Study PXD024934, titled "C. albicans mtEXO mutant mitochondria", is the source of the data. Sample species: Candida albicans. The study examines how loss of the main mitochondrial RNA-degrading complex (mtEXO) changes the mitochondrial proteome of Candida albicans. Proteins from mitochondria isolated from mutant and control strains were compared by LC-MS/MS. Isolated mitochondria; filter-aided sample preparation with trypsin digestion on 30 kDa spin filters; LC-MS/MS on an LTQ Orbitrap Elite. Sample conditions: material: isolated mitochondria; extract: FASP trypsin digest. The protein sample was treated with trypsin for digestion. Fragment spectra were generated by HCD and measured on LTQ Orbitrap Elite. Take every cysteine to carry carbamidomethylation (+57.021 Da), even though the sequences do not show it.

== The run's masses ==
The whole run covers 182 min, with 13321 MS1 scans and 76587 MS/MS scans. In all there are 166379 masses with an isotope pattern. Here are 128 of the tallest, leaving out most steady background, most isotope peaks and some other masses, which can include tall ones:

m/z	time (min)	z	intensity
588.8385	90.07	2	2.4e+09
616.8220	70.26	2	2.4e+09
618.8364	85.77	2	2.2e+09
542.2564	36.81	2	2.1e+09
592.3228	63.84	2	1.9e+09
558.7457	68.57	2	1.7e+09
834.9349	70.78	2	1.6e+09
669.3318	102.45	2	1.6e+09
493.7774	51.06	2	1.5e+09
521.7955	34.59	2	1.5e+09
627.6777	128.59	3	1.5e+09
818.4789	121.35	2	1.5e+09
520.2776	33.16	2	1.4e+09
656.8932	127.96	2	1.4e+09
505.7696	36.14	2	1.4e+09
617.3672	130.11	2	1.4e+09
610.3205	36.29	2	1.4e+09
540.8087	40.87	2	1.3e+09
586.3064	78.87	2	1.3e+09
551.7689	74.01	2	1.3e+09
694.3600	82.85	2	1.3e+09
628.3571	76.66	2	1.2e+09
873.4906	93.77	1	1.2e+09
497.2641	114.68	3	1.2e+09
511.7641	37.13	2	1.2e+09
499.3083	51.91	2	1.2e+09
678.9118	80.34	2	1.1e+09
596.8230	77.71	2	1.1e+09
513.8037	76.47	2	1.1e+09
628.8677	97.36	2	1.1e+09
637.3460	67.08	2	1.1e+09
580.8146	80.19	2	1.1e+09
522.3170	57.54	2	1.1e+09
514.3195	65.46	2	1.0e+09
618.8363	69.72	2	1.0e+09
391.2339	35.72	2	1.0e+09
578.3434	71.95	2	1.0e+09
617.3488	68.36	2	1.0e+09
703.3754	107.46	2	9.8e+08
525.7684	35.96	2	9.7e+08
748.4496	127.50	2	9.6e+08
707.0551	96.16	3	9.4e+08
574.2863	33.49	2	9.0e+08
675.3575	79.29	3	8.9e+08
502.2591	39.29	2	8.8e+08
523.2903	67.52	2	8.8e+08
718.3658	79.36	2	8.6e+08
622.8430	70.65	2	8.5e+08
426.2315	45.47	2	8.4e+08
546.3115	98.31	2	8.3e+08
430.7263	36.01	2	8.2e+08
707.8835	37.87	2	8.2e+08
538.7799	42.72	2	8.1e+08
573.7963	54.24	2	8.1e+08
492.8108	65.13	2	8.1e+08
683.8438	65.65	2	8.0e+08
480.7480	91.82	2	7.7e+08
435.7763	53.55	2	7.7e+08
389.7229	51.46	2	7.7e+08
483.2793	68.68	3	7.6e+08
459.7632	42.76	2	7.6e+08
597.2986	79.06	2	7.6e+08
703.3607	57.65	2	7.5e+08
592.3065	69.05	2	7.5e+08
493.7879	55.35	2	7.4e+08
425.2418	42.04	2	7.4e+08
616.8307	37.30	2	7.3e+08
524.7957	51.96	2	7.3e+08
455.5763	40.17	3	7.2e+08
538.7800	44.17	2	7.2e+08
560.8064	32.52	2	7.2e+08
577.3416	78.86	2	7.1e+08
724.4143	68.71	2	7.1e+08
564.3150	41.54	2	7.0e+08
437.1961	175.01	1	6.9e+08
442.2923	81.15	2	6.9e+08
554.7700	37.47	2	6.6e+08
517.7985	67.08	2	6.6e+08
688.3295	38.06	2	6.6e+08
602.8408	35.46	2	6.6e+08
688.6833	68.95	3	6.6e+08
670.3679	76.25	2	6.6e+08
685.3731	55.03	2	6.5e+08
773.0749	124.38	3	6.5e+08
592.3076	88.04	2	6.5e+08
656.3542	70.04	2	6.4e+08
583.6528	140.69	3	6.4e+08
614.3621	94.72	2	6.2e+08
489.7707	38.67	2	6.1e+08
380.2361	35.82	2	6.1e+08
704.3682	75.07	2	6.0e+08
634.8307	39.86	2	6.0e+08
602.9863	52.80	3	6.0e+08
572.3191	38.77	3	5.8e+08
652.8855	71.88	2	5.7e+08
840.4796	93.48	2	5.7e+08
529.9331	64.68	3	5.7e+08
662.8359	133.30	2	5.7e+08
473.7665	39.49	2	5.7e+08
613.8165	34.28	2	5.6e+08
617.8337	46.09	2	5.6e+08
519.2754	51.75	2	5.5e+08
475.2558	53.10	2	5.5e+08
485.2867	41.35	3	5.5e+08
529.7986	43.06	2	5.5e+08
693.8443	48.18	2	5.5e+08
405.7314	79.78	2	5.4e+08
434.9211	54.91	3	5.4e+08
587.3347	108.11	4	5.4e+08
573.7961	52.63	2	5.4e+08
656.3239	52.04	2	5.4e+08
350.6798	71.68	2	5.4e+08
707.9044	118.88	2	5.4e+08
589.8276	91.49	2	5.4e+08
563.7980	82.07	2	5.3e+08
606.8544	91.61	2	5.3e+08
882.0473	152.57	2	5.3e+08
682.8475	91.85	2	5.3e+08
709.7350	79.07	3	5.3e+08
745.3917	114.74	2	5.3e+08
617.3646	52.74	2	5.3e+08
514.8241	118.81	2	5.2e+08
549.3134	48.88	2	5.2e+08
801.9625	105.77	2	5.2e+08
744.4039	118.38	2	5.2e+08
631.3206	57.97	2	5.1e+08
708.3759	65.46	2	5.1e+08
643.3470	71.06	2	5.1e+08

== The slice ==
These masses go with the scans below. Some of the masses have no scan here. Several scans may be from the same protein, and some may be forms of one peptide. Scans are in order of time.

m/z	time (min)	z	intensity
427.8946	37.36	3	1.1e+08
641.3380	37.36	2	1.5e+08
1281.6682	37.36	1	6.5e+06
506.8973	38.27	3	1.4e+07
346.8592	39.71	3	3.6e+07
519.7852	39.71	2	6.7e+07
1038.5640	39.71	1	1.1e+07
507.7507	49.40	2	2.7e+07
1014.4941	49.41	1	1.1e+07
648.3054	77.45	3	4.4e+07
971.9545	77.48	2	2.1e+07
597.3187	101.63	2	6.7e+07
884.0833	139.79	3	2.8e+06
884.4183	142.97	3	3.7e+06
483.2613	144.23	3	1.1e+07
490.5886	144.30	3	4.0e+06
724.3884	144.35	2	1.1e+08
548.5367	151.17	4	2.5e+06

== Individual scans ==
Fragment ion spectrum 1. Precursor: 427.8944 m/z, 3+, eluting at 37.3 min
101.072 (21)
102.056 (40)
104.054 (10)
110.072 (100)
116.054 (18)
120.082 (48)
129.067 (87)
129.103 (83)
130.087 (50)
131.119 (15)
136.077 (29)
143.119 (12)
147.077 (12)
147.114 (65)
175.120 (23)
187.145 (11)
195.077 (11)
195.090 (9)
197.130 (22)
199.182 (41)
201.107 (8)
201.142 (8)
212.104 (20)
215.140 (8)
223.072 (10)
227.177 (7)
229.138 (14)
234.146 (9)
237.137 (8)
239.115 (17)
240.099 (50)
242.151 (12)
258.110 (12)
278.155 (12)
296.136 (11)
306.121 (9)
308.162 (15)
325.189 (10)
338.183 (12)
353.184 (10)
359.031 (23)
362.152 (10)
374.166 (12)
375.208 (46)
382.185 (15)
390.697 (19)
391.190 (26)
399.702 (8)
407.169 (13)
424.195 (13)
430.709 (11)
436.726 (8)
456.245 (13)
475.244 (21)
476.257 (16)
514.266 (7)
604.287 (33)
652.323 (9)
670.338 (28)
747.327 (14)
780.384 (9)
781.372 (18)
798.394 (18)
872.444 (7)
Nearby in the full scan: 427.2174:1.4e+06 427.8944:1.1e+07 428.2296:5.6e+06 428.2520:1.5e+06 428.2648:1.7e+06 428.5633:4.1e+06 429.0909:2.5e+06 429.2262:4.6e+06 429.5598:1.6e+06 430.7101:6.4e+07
Leading candidate: EQIIQGHTPMK
Probability: 99%
Interpreted peaks: [(110.072, "Imm-H"), (129.103, "y1-18"), (147.114, "y1"), (240.099, "b2-18"), (130.087, "y1-17"), (375.208, "y3"), (199.182, "internal-II-28"), (102.056, "a1"), (670.338, "y6"), (391.190, "y7-17^2+"), (101.072, "Imm-Q"), (390.697, "y7-18^2+"), (798.394, "y7"), (781.372, "y7-17"), (239.115, "internal-HT"), (476.257, "y4"), (456.245, "y8^2+"), (424.195, "internal-QGHT"), (278.155, "y2"), (242.151, "internal-QI"), (258.110, "b2"), (296.136, "internal-GHT"), (104.054, "Imm-M"), (353.184, "b3-18"), (780.384, "y7-18"), (195.090, "internal-GH"), (399.702, "y7^2+"), (227.177, "internal-II")]

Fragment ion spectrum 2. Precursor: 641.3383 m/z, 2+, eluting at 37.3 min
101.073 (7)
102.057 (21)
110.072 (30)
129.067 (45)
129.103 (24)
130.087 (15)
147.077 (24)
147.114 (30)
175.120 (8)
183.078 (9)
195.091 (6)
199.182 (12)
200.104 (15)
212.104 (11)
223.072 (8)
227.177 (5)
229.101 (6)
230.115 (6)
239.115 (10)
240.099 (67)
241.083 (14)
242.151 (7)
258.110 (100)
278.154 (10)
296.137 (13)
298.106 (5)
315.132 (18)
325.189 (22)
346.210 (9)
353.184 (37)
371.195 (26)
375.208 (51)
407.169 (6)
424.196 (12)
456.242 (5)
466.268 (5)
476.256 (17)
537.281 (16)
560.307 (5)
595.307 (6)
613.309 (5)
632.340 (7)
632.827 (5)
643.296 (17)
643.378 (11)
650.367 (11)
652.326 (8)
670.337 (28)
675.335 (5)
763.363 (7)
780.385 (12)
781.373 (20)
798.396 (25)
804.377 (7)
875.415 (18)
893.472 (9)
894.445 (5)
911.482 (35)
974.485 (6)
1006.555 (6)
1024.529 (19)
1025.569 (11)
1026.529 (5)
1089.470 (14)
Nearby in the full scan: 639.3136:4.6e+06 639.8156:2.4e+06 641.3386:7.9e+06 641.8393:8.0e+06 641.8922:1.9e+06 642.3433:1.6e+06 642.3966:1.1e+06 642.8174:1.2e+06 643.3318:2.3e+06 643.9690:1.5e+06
The same neutral mass as scan 1, in a different charge state and at about the same time. Shared peaks include that scan's b2, y1, y2, y3, y4, y6, y7 and y8^2+.
Leading candidate: EQIIQGHTPMK
Probability: 99%
Interpreted peaks: [(258.110, "b2"), (240.099, "b2-18"), (375.208, "y3"), (353.184, "b3-18"), (911.482, "y8"), (147.114, "y1"), (110.072, "Imm-H"), (670.337, "y6"), (371.195, "b3"), (798.396, "y7"), (129.103, "y1-18"), (102.057, "a1"), (781.373, "y7-17"), (476.256, "y4"), (130.087, "y1-17"), (241.083, "b2-17"), (296.137, "internal-GHT"), (780.385, "y7-18"), (424.196, "internal-QGHT"), (199.182, "internal-II-28"), (239.115, "internal-HT"), (278.154, "y2"), (893.472, "y8-18"), (242.151, "internal-QI"), (230.115, "a2"), (229.101, "internal-PM"), (1006.555, "y9-18"), (595.307, "b5-17"), (466.268, "b4-18"), (456.242, "y8^2+"), (227.177, "internal-II"), (632.827, "precursor-17^2+")]

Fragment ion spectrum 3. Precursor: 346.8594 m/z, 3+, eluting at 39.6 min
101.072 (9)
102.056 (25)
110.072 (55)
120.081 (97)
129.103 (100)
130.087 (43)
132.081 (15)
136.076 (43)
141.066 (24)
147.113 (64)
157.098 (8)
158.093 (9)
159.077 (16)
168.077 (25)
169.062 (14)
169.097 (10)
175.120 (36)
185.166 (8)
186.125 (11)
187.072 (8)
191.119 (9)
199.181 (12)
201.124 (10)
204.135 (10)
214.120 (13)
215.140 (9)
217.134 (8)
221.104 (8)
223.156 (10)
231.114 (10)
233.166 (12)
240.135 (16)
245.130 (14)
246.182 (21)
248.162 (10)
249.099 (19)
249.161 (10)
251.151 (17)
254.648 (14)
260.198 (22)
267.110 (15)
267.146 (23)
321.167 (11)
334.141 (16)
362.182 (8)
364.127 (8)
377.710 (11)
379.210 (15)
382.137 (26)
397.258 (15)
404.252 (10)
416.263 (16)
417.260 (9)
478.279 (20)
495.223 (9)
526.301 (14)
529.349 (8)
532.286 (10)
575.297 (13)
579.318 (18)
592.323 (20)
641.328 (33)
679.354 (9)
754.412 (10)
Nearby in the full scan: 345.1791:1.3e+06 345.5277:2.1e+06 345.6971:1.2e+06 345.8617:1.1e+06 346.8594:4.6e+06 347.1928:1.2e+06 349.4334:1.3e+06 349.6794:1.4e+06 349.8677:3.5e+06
Leading candidate: QGVLDEHLK
Probability: 99%
Interpreted peaks: [(129.103, "y1-18"), (147.113, "y1"), (110.072, "Imm-H"), (130.087, "y1-17"), (641.328, "y5"), (382.137, "internal-DEH"), (102.056, "Imm-E"), (168.077, "b2-18"), (267.146, "b3-18"), (260.198, "y2"), (397.258, "y3"), (254.648, "y4-18^2+"), (526.301, "y4"), (169.062, "b2-17"), (377.710, "y6^2+"), (321.167, "y5^2+"), (754.412, "y6"), (495.223, "internal-LDEH"), (158.093, "a2"), (101.072, "a1"), (364.127, "internal-DEH-18")]

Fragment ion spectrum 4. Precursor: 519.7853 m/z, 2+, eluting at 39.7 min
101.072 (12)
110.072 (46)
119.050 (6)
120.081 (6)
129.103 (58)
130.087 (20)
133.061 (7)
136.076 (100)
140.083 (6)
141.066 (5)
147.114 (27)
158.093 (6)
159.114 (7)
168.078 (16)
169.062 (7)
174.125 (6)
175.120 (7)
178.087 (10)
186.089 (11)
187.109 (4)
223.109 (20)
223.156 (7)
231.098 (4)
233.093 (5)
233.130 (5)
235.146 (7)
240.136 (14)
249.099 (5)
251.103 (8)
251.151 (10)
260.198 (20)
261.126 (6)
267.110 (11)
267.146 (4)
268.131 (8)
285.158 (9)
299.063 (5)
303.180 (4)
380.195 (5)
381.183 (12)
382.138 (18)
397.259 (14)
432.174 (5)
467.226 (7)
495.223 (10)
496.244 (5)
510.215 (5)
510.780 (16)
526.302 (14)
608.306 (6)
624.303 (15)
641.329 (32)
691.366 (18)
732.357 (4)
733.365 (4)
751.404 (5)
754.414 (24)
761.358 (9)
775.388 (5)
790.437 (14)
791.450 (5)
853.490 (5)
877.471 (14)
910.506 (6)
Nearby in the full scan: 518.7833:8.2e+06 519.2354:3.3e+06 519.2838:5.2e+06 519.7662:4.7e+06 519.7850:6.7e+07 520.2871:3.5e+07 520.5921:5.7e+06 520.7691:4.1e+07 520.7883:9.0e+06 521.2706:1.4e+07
The same neutral mass as scan 3, in a different charge state and at about the same time. Recurring here: that scan's y1, y2, y3, y4, y5 and y6.
Leading candidate: QGVLDEHLK
Probability: 99%
Interpreted peaks: [(129.103, "y1-18"), (110.072, "Imm-H"), (641.329, "y5"), (147.114, "y1"), (754.414, "y6"), (260.198, "y2"), (130.087, "y1-17"), (382.138, "internal-DEH"), (168.078, "b2-18"), (510.780, "precursor-18^2+"), (624.303, "b6-18"), (397.259, "y3"), (526.302, "y4"), (101.072, "a1"), (381.183, "b7-18^2+"), (186.089, "b2"), (267.110, "internal-EH"), (251.151, "internal-HL"), (495.223, "internal-LDEH"), (761.358, "b7-18"), (285.158, "b3"), (268.131, "b3-17"), (169.062, "b2-17"), (223.156, "internal-HL-28"), (910.506, "y8"), (158.093, "a2"), (853.490, "y7"), (249.099, "internal-EH-18"), (380.195, "internal-EHL"), (496.244, "b5-17"), (267.146, "b3-18")]

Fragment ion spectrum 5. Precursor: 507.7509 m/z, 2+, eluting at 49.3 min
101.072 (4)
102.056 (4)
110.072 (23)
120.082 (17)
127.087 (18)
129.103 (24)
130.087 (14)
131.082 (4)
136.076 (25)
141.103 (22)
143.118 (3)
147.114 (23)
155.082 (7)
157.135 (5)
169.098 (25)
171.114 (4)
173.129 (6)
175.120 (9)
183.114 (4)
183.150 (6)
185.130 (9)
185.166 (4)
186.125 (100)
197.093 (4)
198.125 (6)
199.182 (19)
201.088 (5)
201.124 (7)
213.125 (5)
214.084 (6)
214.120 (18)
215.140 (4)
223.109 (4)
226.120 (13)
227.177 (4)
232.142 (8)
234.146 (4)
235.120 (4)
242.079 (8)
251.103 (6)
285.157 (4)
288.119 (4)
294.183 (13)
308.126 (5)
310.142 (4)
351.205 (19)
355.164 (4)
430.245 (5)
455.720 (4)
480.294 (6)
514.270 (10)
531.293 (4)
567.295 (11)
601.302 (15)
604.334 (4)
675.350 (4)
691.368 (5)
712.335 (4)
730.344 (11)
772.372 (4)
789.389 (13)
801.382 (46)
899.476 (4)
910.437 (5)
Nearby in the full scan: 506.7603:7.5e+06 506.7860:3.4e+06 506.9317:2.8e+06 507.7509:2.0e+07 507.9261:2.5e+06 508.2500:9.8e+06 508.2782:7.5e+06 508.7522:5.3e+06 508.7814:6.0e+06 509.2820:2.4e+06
Leading candidate: NVAESYGFK
Probability: 99%
Interpreted peaks: [(186.125, "a2"), (801.382, "y7"), (136.076, "Imm-Y"), (129.103, "y1-18"), (147.114, "y1"), (351.205, "y3"), (214.120, "b2"), (120.082, "Imm-F"), (601.302, "y5"), (130.087, "y1-17"), (294.183, "y2"), (730.344, "y6"), (514.270, "y4"), (251.103, "internal-SY"), (201.088, "internal-AE"), (308.126, "internal-SYG"), (102.056, "Imm-E"), (223.109, "internal-SY-28"), (712.335, "y6-18"), (197.093, "b2-17"), (171.114, "internal-VA"), (285.157, "b3"), (288.119, "internal-AES"), (143.118, "internal-VA-28")]

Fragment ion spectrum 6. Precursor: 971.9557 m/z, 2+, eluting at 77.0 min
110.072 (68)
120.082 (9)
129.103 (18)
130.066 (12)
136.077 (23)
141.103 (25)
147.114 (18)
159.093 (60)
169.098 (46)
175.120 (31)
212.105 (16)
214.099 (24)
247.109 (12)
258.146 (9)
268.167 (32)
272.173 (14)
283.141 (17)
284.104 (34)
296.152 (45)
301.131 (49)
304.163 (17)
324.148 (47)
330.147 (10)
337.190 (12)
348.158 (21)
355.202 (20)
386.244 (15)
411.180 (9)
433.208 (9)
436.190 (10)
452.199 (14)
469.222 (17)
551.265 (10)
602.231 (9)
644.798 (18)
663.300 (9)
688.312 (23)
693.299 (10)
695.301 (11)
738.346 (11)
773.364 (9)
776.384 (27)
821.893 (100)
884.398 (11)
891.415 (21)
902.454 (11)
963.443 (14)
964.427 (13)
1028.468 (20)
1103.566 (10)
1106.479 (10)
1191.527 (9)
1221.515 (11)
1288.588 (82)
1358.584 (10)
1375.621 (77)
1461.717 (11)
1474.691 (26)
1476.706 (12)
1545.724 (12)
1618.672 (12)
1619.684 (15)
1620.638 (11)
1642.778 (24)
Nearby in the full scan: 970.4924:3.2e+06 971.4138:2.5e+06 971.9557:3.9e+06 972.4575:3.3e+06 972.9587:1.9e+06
Leading candidate: WNPAVSPYHDLTEEER
Probability: 99%
Interpreted peaks: [(821.893, "y14^2+"), (1288.588, "y10"), (1375.621, "y11"), (110.072, "Imm-H"), (159.093, "Imm-W"), (301.131, "b2"), (169.098, "internal-PA"), (284.104, "b2-17"), (268.167, "internal-PAV"), (175.120, "y1"), (776.384, "y6"), (1474.691, "y12"), (141.103, "internal-PA-28"), (1642.778, "y14"), (136.077, "Imm-Y"), (688.312, "y11^2+"), (891.415, "y7"), (348.158, "internal-SPY"), (1028.468, "y8"), (355.202, "internal-PAVS"), (644.798, "y10^2+"), (283.141, "internal-NPA"), (304.163, "y2"), (469.222, "b4"), (212.105, "internal-NP"), (452.199, "b4-17"), (963.443, "precursor-17^2+"), (1545.724, "y13"), (1358.584, "y11-17"), (551.265, "b5-17"), (330.147, "internal-SPY-18"), (663.300, "y5"), (1191.527, "y9"), (773.364, "y13^2+"), (433.208, "y3"), (258.146, "internal-AVS")]

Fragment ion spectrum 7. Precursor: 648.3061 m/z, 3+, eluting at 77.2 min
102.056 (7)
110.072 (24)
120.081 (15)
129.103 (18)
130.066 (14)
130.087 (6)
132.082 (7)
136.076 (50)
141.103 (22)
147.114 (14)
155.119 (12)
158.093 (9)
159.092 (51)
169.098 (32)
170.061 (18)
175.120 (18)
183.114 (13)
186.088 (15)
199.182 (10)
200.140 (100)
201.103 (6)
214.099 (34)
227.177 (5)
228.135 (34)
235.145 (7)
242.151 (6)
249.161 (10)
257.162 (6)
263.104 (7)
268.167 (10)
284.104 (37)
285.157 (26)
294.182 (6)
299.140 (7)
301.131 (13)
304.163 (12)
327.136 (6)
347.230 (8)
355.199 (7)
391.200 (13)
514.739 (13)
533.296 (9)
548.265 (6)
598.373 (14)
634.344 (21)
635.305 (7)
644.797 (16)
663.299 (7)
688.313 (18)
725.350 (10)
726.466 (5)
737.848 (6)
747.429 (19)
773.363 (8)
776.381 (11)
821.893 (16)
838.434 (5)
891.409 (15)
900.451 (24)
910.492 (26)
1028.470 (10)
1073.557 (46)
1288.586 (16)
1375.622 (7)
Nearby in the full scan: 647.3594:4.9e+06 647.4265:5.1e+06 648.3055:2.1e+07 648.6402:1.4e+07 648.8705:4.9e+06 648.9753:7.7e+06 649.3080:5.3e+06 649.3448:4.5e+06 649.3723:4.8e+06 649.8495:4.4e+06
The same neutral mass as scan 6, in a different charge state and at about the same time. The peaks in common include scan 6's y7, y8, y10, y10^2+, y11, y11^2+, y13^2+ and y14^2+.
Leading candidate: WNPAVSPYHDLTEEER
Probability: 99%
Interpreted peaks: [(159.092, "Imm-W"), (136.076, "Imm-Y"), (284.104, "b2-17"), (110.072, "Imm-H"), (175.120, "y1"), (688.313, "y11^2+"), (1288.586, "y10"), (644.797, "y10^2+"), (821.893, "y14^2+"), (891.409, "y7"), (514.739, "y8^2+"), (301.131, "b2"), (304.163, "y2"), (776.381, "y6"), (268.167, "internal-PAV"), (1028.470, "y8"), (158.093, "y1-17"), (773.363, "y13^2+"), (102.056, "Imm-E"), (663.299, "y5"), (1375.622, "y11"), (355.199, "internal-PAVS"), (548.265, "y14^3+"), (737.848, "y12^2+")]

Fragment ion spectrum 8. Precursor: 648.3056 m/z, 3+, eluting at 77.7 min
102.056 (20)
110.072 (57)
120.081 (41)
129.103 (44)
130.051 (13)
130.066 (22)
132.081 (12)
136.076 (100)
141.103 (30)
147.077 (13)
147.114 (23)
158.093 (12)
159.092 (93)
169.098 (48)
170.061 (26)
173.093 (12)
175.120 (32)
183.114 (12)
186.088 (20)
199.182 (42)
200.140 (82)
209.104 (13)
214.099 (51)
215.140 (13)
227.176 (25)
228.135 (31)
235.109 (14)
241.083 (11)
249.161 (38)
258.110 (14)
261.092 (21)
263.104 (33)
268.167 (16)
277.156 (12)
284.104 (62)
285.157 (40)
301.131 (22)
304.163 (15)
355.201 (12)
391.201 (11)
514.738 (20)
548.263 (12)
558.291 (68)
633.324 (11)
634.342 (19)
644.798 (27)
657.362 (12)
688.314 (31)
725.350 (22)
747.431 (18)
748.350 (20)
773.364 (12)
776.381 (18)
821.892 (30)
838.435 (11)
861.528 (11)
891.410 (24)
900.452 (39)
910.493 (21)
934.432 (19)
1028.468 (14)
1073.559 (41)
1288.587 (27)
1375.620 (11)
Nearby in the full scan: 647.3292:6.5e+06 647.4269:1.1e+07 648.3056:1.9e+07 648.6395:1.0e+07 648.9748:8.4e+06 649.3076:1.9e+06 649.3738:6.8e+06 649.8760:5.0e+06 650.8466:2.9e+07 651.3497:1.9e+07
The same precursor as scan 7. Shared peaks include scan 7's y8^2+, y10, y10^2+, y11, y11^2+, y13^2+, y14^2+ and y14^3+.
Leading candidate: WNPAVSPYHDLTEEER
Probability: 99%
Interpreted peaks: [(136.076, "Imm-Y"), (159.092, "Imm-W"), (284.104, "b2-17"), (110.072, "Imm-H"), (175.120, "y1"), (688.314, "y11^2+"), (821.892, "y14^2+"), (644.798, "y10^2+"), (1288.587, "y10"), (891.410, "y7"), (301.131, "b2"), (102.056, "Imm-E"), (514.738, "y8^2+"), (776.381, "y6"), (268.167, "internal-PAV"), (304.163, "y2"), (1028.468, "y8"), (158.093, "y1-17"), (548.263, "y14^3+"), (773.364, "y13^2+"), (355.201, "internal-PAVS"), (1375.620, "y11")]

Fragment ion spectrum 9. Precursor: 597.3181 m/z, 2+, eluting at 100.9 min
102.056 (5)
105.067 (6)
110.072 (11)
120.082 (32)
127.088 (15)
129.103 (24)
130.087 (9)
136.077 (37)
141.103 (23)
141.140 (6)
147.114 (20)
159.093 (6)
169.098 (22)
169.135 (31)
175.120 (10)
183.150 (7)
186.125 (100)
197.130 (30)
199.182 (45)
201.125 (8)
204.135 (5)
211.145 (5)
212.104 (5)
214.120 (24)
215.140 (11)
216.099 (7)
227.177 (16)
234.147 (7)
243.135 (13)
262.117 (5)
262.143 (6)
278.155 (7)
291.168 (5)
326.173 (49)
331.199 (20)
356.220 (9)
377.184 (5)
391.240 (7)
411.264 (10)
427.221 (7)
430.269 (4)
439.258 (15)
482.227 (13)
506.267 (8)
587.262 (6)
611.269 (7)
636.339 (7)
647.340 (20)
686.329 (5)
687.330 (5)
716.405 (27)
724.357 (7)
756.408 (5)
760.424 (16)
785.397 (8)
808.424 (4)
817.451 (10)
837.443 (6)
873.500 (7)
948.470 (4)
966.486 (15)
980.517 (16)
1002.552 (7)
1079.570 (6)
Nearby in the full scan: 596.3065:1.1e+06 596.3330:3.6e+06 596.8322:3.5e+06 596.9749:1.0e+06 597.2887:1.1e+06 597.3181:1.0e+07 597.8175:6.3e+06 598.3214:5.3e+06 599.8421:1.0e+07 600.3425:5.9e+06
Leading candidate: NVYTPLDIMK
Probability: 99%
Interpreted peaks: [(186.125, "a2"), (326.173, "internal-PLD"), (136.077, "Imm-Y"), (716.405, "y6"), (129.103, "y1-18"), (214.120, "b2"), (147.114, "y1"), (980.517, "y8"), (439.258, "internal-PLDI"), (817.451, "y7"), (130.087, "y1-17"), (506.267, "y4"), (427.221, "internal-TPLD"), (391.240, "y3"), (278.155, "y2"), (377.184, "b3")]
Likely co-fragmented peptide: IIELLEGYDK [z=2] - b2 227.177, y2 262.143, b3 356.220, y4 482.227, y5 611.269, y6 724.357, y7 837.443, y8 966.486, y9 1079.570

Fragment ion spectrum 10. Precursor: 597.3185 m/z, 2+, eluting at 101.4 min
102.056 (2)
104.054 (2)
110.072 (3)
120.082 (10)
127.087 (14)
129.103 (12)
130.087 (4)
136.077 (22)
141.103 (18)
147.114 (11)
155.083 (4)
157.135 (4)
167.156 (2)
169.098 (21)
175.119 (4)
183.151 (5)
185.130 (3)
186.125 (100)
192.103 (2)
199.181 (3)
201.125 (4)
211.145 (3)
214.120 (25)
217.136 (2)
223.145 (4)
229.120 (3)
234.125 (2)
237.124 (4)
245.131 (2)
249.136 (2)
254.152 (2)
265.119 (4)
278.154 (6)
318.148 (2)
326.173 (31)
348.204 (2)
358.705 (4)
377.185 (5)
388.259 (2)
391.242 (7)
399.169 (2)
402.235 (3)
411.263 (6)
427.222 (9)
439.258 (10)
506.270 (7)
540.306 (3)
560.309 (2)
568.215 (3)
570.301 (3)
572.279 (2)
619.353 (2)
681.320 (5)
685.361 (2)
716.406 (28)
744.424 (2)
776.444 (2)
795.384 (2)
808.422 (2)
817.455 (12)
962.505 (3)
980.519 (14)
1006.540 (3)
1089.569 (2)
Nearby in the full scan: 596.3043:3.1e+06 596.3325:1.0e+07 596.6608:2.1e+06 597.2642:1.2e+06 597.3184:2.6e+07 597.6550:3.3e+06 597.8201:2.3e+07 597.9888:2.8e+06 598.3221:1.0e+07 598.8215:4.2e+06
The same precursor as scan 9. The peaks in common include that scan's b3, y1, y2, y3, y4, y6, y7 and y8.
Leading candidate: NVYTPLDIMK
Probability: 99%
Interpreted peaks: [(186.125, "a2"), (326.173, "internal-PLD"), (716.406, "y6"), (214.120, "b2"), (136.077, "Imm-Y"), (980.519, "y8"), (129.103, "y1-18"), (817.455, "y7"), (147.114, "y1"), (439.258, "internal-PLDI"), (427.222, "internal-TPLD"), (506.270, "y4"), (391.242, "y3"), (278.154, "y2"), (183.151, "internal-PL-28"), (377.185, "b3"), (130.087, "y1-17"), (358.705, "y6^2+"), (237.124, "internal-YT-28"), (201.125, "internal-LD-28"), (265.119, "internal-YT"), (211.145, "internal-PL"), (962.505, "y8-18"), (570.301, "internal-PLDIM"), (229.120, "internal-LD"), (104.054, "Imm-M"), (619.353, "y5")]

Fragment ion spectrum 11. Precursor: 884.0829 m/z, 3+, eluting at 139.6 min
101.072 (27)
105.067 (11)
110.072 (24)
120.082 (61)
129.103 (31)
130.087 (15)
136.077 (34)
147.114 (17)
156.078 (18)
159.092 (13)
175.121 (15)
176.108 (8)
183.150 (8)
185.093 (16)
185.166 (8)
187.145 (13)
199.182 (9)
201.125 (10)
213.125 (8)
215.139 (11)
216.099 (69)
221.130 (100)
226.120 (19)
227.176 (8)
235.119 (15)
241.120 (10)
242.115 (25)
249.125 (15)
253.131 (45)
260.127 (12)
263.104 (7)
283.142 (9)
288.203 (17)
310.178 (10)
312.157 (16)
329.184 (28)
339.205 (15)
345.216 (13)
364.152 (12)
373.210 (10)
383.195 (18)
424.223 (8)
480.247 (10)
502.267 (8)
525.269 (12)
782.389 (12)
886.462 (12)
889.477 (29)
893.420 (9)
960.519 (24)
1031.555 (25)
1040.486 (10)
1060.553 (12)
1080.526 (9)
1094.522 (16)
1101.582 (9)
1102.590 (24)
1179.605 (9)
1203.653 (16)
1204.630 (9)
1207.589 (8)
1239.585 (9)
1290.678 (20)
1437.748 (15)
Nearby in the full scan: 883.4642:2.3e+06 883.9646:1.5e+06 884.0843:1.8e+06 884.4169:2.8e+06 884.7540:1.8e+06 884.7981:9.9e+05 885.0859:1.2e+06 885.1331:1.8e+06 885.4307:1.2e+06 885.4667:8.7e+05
Leading candidate: TFDEGPQIYFAHSDFIWATNYK
Probability: 90%
Interpreted peaks: [(221.130, "a2"), (120.082, "Imm-F"), (136.077, "Imm-Y"), (129.103, "y1-18"), (101.072, "Imm-Q"), (110.072, "Imm-H"), (147.114, "y1"), (130.087, "y1-17"), (249.125, "b2"), (339.205, "internal-PQI"), (159.092, "Imm-W"), (782.389, "y6"), (364.152, "b3"), (525.269, "y4"), (310.178, "y2"), (283.142, "internal-GPQ"), (502.267, "internal-PQIY"), (424.223, "y3")]

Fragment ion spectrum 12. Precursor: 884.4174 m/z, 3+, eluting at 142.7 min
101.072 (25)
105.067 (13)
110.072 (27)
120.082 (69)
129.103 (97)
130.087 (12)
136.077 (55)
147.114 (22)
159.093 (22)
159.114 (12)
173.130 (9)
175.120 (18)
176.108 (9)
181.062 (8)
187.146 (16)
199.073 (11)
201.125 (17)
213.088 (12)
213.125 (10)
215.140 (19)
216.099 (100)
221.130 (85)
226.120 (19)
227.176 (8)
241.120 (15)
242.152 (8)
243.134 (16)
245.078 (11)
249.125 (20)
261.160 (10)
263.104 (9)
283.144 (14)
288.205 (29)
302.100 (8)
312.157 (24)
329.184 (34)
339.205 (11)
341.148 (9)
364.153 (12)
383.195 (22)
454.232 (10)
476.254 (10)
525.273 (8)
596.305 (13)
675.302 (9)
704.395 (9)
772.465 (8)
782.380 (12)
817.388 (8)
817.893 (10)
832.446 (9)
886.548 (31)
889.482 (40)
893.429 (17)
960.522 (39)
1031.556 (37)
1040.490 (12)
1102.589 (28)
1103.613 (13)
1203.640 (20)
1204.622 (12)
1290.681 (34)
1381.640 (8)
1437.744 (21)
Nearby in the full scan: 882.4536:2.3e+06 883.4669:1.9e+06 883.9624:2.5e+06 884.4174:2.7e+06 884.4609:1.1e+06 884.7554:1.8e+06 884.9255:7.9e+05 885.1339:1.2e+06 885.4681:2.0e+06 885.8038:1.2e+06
Leading candidate: TFDEGPQIYFAHSDFIWATNYK via the M+1 peak
Probability: 90%
Interpreted peaks: [(129.103, "y1-18"), (221.130, "a2"), (120.082, "Imm-F"), (136.077, "Imm-Y"), (110.072, "Imm-H"), (101.072, "Imm-Q"), (147.114, "y1"), (159.093, "Imm-W"), (249.125, "b2"), (283.144, "internal-GPQ"), (596.305, "y5"), (364.153, "b3"), (782.380, "y6"), (130.087, "y1-17"), (339.205, "internal-PQI"), (525.273, "y4"), (1381.640, "y11"), (302.100, "internal-DEG")]

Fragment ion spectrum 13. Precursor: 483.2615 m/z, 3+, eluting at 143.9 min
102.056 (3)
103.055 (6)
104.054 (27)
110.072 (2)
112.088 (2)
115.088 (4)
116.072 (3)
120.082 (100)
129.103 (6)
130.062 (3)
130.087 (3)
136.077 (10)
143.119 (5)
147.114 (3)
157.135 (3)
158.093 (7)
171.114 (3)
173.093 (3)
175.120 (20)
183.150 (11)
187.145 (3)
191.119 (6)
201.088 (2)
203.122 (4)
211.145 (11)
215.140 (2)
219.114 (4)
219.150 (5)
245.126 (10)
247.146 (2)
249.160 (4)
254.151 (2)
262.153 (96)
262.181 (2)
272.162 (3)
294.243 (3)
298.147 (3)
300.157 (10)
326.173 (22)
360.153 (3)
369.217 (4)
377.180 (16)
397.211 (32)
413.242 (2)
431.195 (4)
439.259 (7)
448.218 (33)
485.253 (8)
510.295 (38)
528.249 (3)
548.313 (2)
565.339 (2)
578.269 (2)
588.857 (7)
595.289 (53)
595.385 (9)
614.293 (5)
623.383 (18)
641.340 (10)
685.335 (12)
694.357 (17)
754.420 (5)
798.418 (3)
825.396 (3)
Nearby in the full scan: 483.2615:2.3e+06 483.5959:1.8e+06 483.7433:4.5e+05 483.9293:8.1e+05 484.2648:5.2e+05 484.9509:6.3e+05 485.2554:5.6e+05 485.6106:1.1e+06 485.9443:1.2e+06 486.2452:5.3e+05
Leading candidate: IPIDAIMVFADSR
Probability: 99%
Interpreted peaks: [(120.082, "Imm-F"), (262.153, "y2"), (595.289, "y5"), (510.295, "b5"), (448.218, "y4"), (397.211, "internal-PIDA"), (104.054, "Imm-M"), (326.173, "internal-PID"), (175.120, "y1"), (623.383, "b6"), (694.357, "y6"), (377.180, "y3"), (211.145, "b2"), (183.150, "a2"), (300.157, "internal-IDA"), (641.340, "internal-PIDAIM"), (245.126, "y2-17"), (595.385, "a6"), (439.259, "b4"), (158.093, "y1-17"), (191.119, "internal-FA-28"), (754.420, "b7"), (219.150, "internal-VF-28"), (219.114, "internal-FA"), (431.195, "y4-17"), (298.147, "y5^2+"), (825.396, "y7"), (360.153, "y3-17"), (413.242, "internal-IDAI"), (112.088, "Imm-R-17"), (247.146, "internal-VF")]

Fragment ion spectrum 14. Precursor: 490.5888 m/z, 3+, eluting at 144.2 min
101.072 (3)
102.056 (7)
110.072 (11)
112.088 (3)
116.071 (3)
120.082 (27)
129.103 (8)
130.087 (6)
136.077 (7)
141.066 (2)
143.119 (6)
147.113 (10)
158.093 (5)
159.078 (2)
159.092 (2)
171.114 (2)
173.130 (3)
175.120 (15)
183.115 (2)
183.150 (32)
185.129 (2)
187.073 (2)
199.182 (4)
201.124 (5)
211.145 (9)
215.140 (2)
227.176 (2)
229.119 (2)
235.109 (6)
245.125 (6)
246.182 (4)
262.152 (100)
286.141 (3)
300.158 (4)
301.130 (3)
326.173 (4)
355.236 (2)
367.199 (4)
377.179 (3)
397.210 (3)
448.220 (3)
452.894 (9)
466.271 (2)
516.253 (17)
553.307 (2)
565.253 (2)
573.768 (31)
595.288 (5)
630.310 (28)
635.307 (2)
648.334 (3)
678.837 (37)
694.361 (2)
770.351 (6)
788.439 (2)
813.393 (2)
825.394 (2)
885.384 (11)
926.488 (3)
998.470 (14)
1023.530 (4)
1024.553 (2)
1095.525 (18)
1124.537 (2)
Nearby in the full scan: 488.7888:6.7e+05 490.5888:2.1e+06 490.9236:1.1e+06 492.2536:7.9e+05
Against scan 13, the neutral mass is about 21.98 Da heavier. Recurring here: scan 13's b2, y1, y2, y3, y4, y5, y6 and y7.
Leading candidate: IPIDAIMVFADSR, carrying a sodium ion in place of a proton (+21.982 Da) at an undetermined site
Probability: 90%
Interpreted peaks: [(262.152, "y2"), (678.837, "y12^2+"), (183.150, "a2"), (573.768, "y10^2+"), (630.310, "y11^2+"), (120.082, "Imm-F"), (175.120, "y1"), (211.145, "b2"), (452.894, "y12^3+"), (245.125, "y2-17"), (158.093, "y1-17"), (595.288, "y5"), (448.220, "y4"), (377.179, "y3"), (112.088, "Imm-R-17"), (187.073, "internal-AD"), (159.078, "internal-AD-28"), (825.394, "y7"), (694.361, "y6"), (185.129, "internal-AI"), (565.253, "y10-17^2+")]

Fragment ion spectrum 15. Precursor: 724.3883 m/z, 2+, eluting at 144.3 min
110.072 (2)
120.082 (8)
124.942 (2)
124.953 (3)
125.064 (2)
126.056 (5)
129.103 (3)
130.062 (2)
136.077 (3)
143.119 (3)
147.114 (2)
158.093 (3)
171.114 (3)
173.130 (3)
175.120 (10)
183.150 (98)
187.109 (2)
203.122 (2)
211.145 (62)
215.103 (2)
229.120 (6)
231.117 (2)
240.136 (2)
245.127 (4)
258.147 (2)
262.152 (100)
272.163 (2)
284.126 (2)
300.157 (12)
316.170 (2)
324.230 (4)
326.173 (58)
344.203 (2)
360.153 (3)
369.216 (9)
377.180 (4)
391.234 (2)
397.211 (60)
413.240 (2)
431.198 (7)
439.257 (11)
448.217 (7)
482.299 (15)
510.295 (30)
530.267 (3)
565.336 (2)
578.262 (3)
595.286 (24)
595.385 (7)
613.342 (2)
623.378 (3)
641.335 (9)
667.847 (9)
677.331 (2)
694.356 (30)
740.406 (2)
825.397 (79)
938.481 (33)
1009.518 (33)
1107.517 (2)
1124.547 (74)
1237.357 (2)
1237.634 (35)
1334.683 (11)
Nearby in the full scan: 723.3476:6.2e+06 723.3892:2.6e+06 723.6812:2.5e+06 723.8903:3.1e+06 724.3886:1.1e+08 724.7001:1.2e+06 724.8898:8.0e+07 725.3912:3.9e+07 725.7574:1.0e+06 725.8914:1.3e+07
Same neutral mass as scan 13, in a different charge state and at about the same time. Shared peaks include scan 13's b6, y1, y2, y3, y4, y5, y6 and y7.
Leading candidate: IPIDAIMVFADSR
Probability: 99%
Interpreted peaks: [(262.152, "y2"), (183.150, "a2"), (825.397, "y7"), (1124.547, "y10"), (211.145, "b2"), (397.211, "internal-PIDA"), (326.173, "internal-PID"), (1237.634, "y11"), (938.481, "y8"), (1009.518, "y9"), (694.356, "y6"), (510.295, "b5"), (595.286, "y5"), (482.299, "a5"), (300.157, "internal-IDA"), (439.257, "b4"), (1334.683, "y12"), (175.120, "y1"), (667.847, "y12^2+"), (641.335, "internal-PIDAIM"), (120.082, "Imm-F"), (448.217, "y4"), (431.198, "internal-DAIM"), (595.385, "a6"), (229.120, "internal-ID"), (245.127, "y2-17"), (377.180, "y3"), (324.230, "b3"), (578.262, "y5-17"), (158.093, "y1-17"), (623.378, "b6"), (360.153, "y3-17"), (677.331, "y6-17"), (1107.517, "y10-17"), (413.240, "internal-IDAI"), (344.203, "internal-IMV"), (203.122, "internal-MV-28"), (316.170, "internal-AIM"), (231.117, "internal-MV")]

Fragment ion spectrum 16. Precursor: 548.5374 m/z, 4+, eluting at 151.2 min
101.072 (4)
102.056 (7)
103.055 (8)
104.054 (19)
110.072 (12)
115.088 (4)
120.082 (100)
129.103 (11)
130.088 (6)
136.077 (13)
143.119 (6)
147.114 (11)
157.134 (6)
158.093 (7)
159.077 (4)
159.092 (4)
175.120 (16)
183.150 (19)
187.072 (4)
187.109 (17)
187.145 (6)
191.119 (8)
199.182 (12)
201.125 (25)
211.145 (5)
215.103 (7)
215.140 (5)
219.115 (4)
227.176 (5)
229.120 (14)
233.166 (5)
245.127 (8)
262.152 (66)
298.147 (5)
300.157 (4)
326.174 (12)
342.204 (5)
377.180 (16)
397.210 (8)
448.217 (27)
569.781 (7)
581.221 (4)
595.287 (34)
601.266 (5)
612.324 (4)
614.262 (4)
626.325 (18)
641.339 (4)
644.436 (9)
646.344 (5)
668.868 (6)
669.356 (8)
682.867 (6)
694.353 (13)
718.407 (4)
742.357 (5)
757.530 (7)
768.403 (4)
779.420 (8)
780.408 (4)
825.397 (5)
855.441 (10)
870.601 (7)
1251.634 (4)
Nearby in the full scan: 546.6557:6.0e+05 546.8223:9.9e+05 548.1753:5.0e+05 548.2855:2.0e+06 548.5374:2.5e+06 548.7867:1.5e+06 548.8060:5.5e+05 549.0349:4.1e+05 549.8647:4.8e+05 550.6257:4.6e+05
Leading candidate: DVDFHKIPIDAIMVFADSR via the M+2 peak
Probability: 99%
Interpreted peaks: [(120.082, "Imm-F"), (262.152, "y2"), (595.287, "y5"), (448.217, "y4"), (201.125, "internal-ID-28"), (104.054, "Imm-M"), (183.150, "internal-IP-28"), (626.325, "b11^2+"), (187.109, "a2"), (377.180, "y3"), (175.120, "y1"), (229.120, "internal-ID"), (694.353, "y6"), (326.174, "internal-PID"), (110.072, "Imm-H"), (855.441, "b7"), (397.210, "internal-PIDA"), (191.119, "internal-FA-28"), (245.127, "y2-17"), (215.103, "b2"), (158.093, "y1-17"), (682.867, "b12^2+"), (211.145, "internal-IP"), (298.147, "y5^2+"), (742.357, "b6"), (825.397, "y7"), (159.077, "internal-DA-28"), (614.262, "b5"), (641.339, "internal-PIDAIM"), (219.115, "internal-FA"), (187.072, "internal-DA"), (1251.634, "b11"), (300.157, "internal-IDA")]

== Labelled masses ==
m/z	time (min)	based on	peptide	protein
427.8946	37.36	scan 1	EQIIQGHTPMK	SRG1
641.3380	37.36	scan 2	EQIIQGHTPMK	SRG1
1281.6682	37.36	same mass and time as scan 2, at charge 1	EQIIQGHTPMK	SRG1
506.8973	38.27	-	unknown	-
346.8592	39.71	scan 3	QGVLDEHLK	SRG1
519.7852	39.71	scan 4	QGVLDEHLK	SRG1
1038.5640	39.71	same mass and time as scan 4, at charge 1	QGVLDEHLK	SRG1
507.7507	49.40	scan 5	NVAESYGFK	SRG1
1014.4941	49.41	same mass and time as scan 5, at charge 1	NVAESYGFK	SRG1
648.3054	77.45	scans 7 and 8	WNPAVSPYHDLTEEER	SRG1
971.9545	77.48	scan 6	WNPAVSPYHDLTEEER	SRG1
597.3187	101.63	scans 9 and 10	NVYTPLDIMK	SRG1
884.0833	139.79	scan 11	TFDEGPQIYFAHSDFIWATNYK	SRG1
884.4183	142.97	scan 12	TFDEGPQIYFAHSDFIWATNYK via the M+1 peak	SRG1
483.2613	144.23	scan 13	IPIDAIMVFADSR	SRG1
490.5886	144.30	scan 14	IPIDAIMVFADSR with a sodium ion in place of a proton (+21.982 Da); the site is not settled	SRG1
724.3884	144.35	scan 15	IPIDAIMVFADSR	SRG1
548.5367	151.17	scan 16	DVDFHKIPIDAIMVFADSR via the M+2 peak	SRG1

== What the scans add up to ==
- Scans 1, 2, 3, 4, 5, 6, 7, 8, 9, 10, 11, 12, 13, 14, 15 and 16: 8 peptides of Phosphatidyl synthase (SRG1, A0A1D8PNE5). These scans cover residues 179-189, 210-244, 249-267, 293-314 and 364-372 of its 597 residues.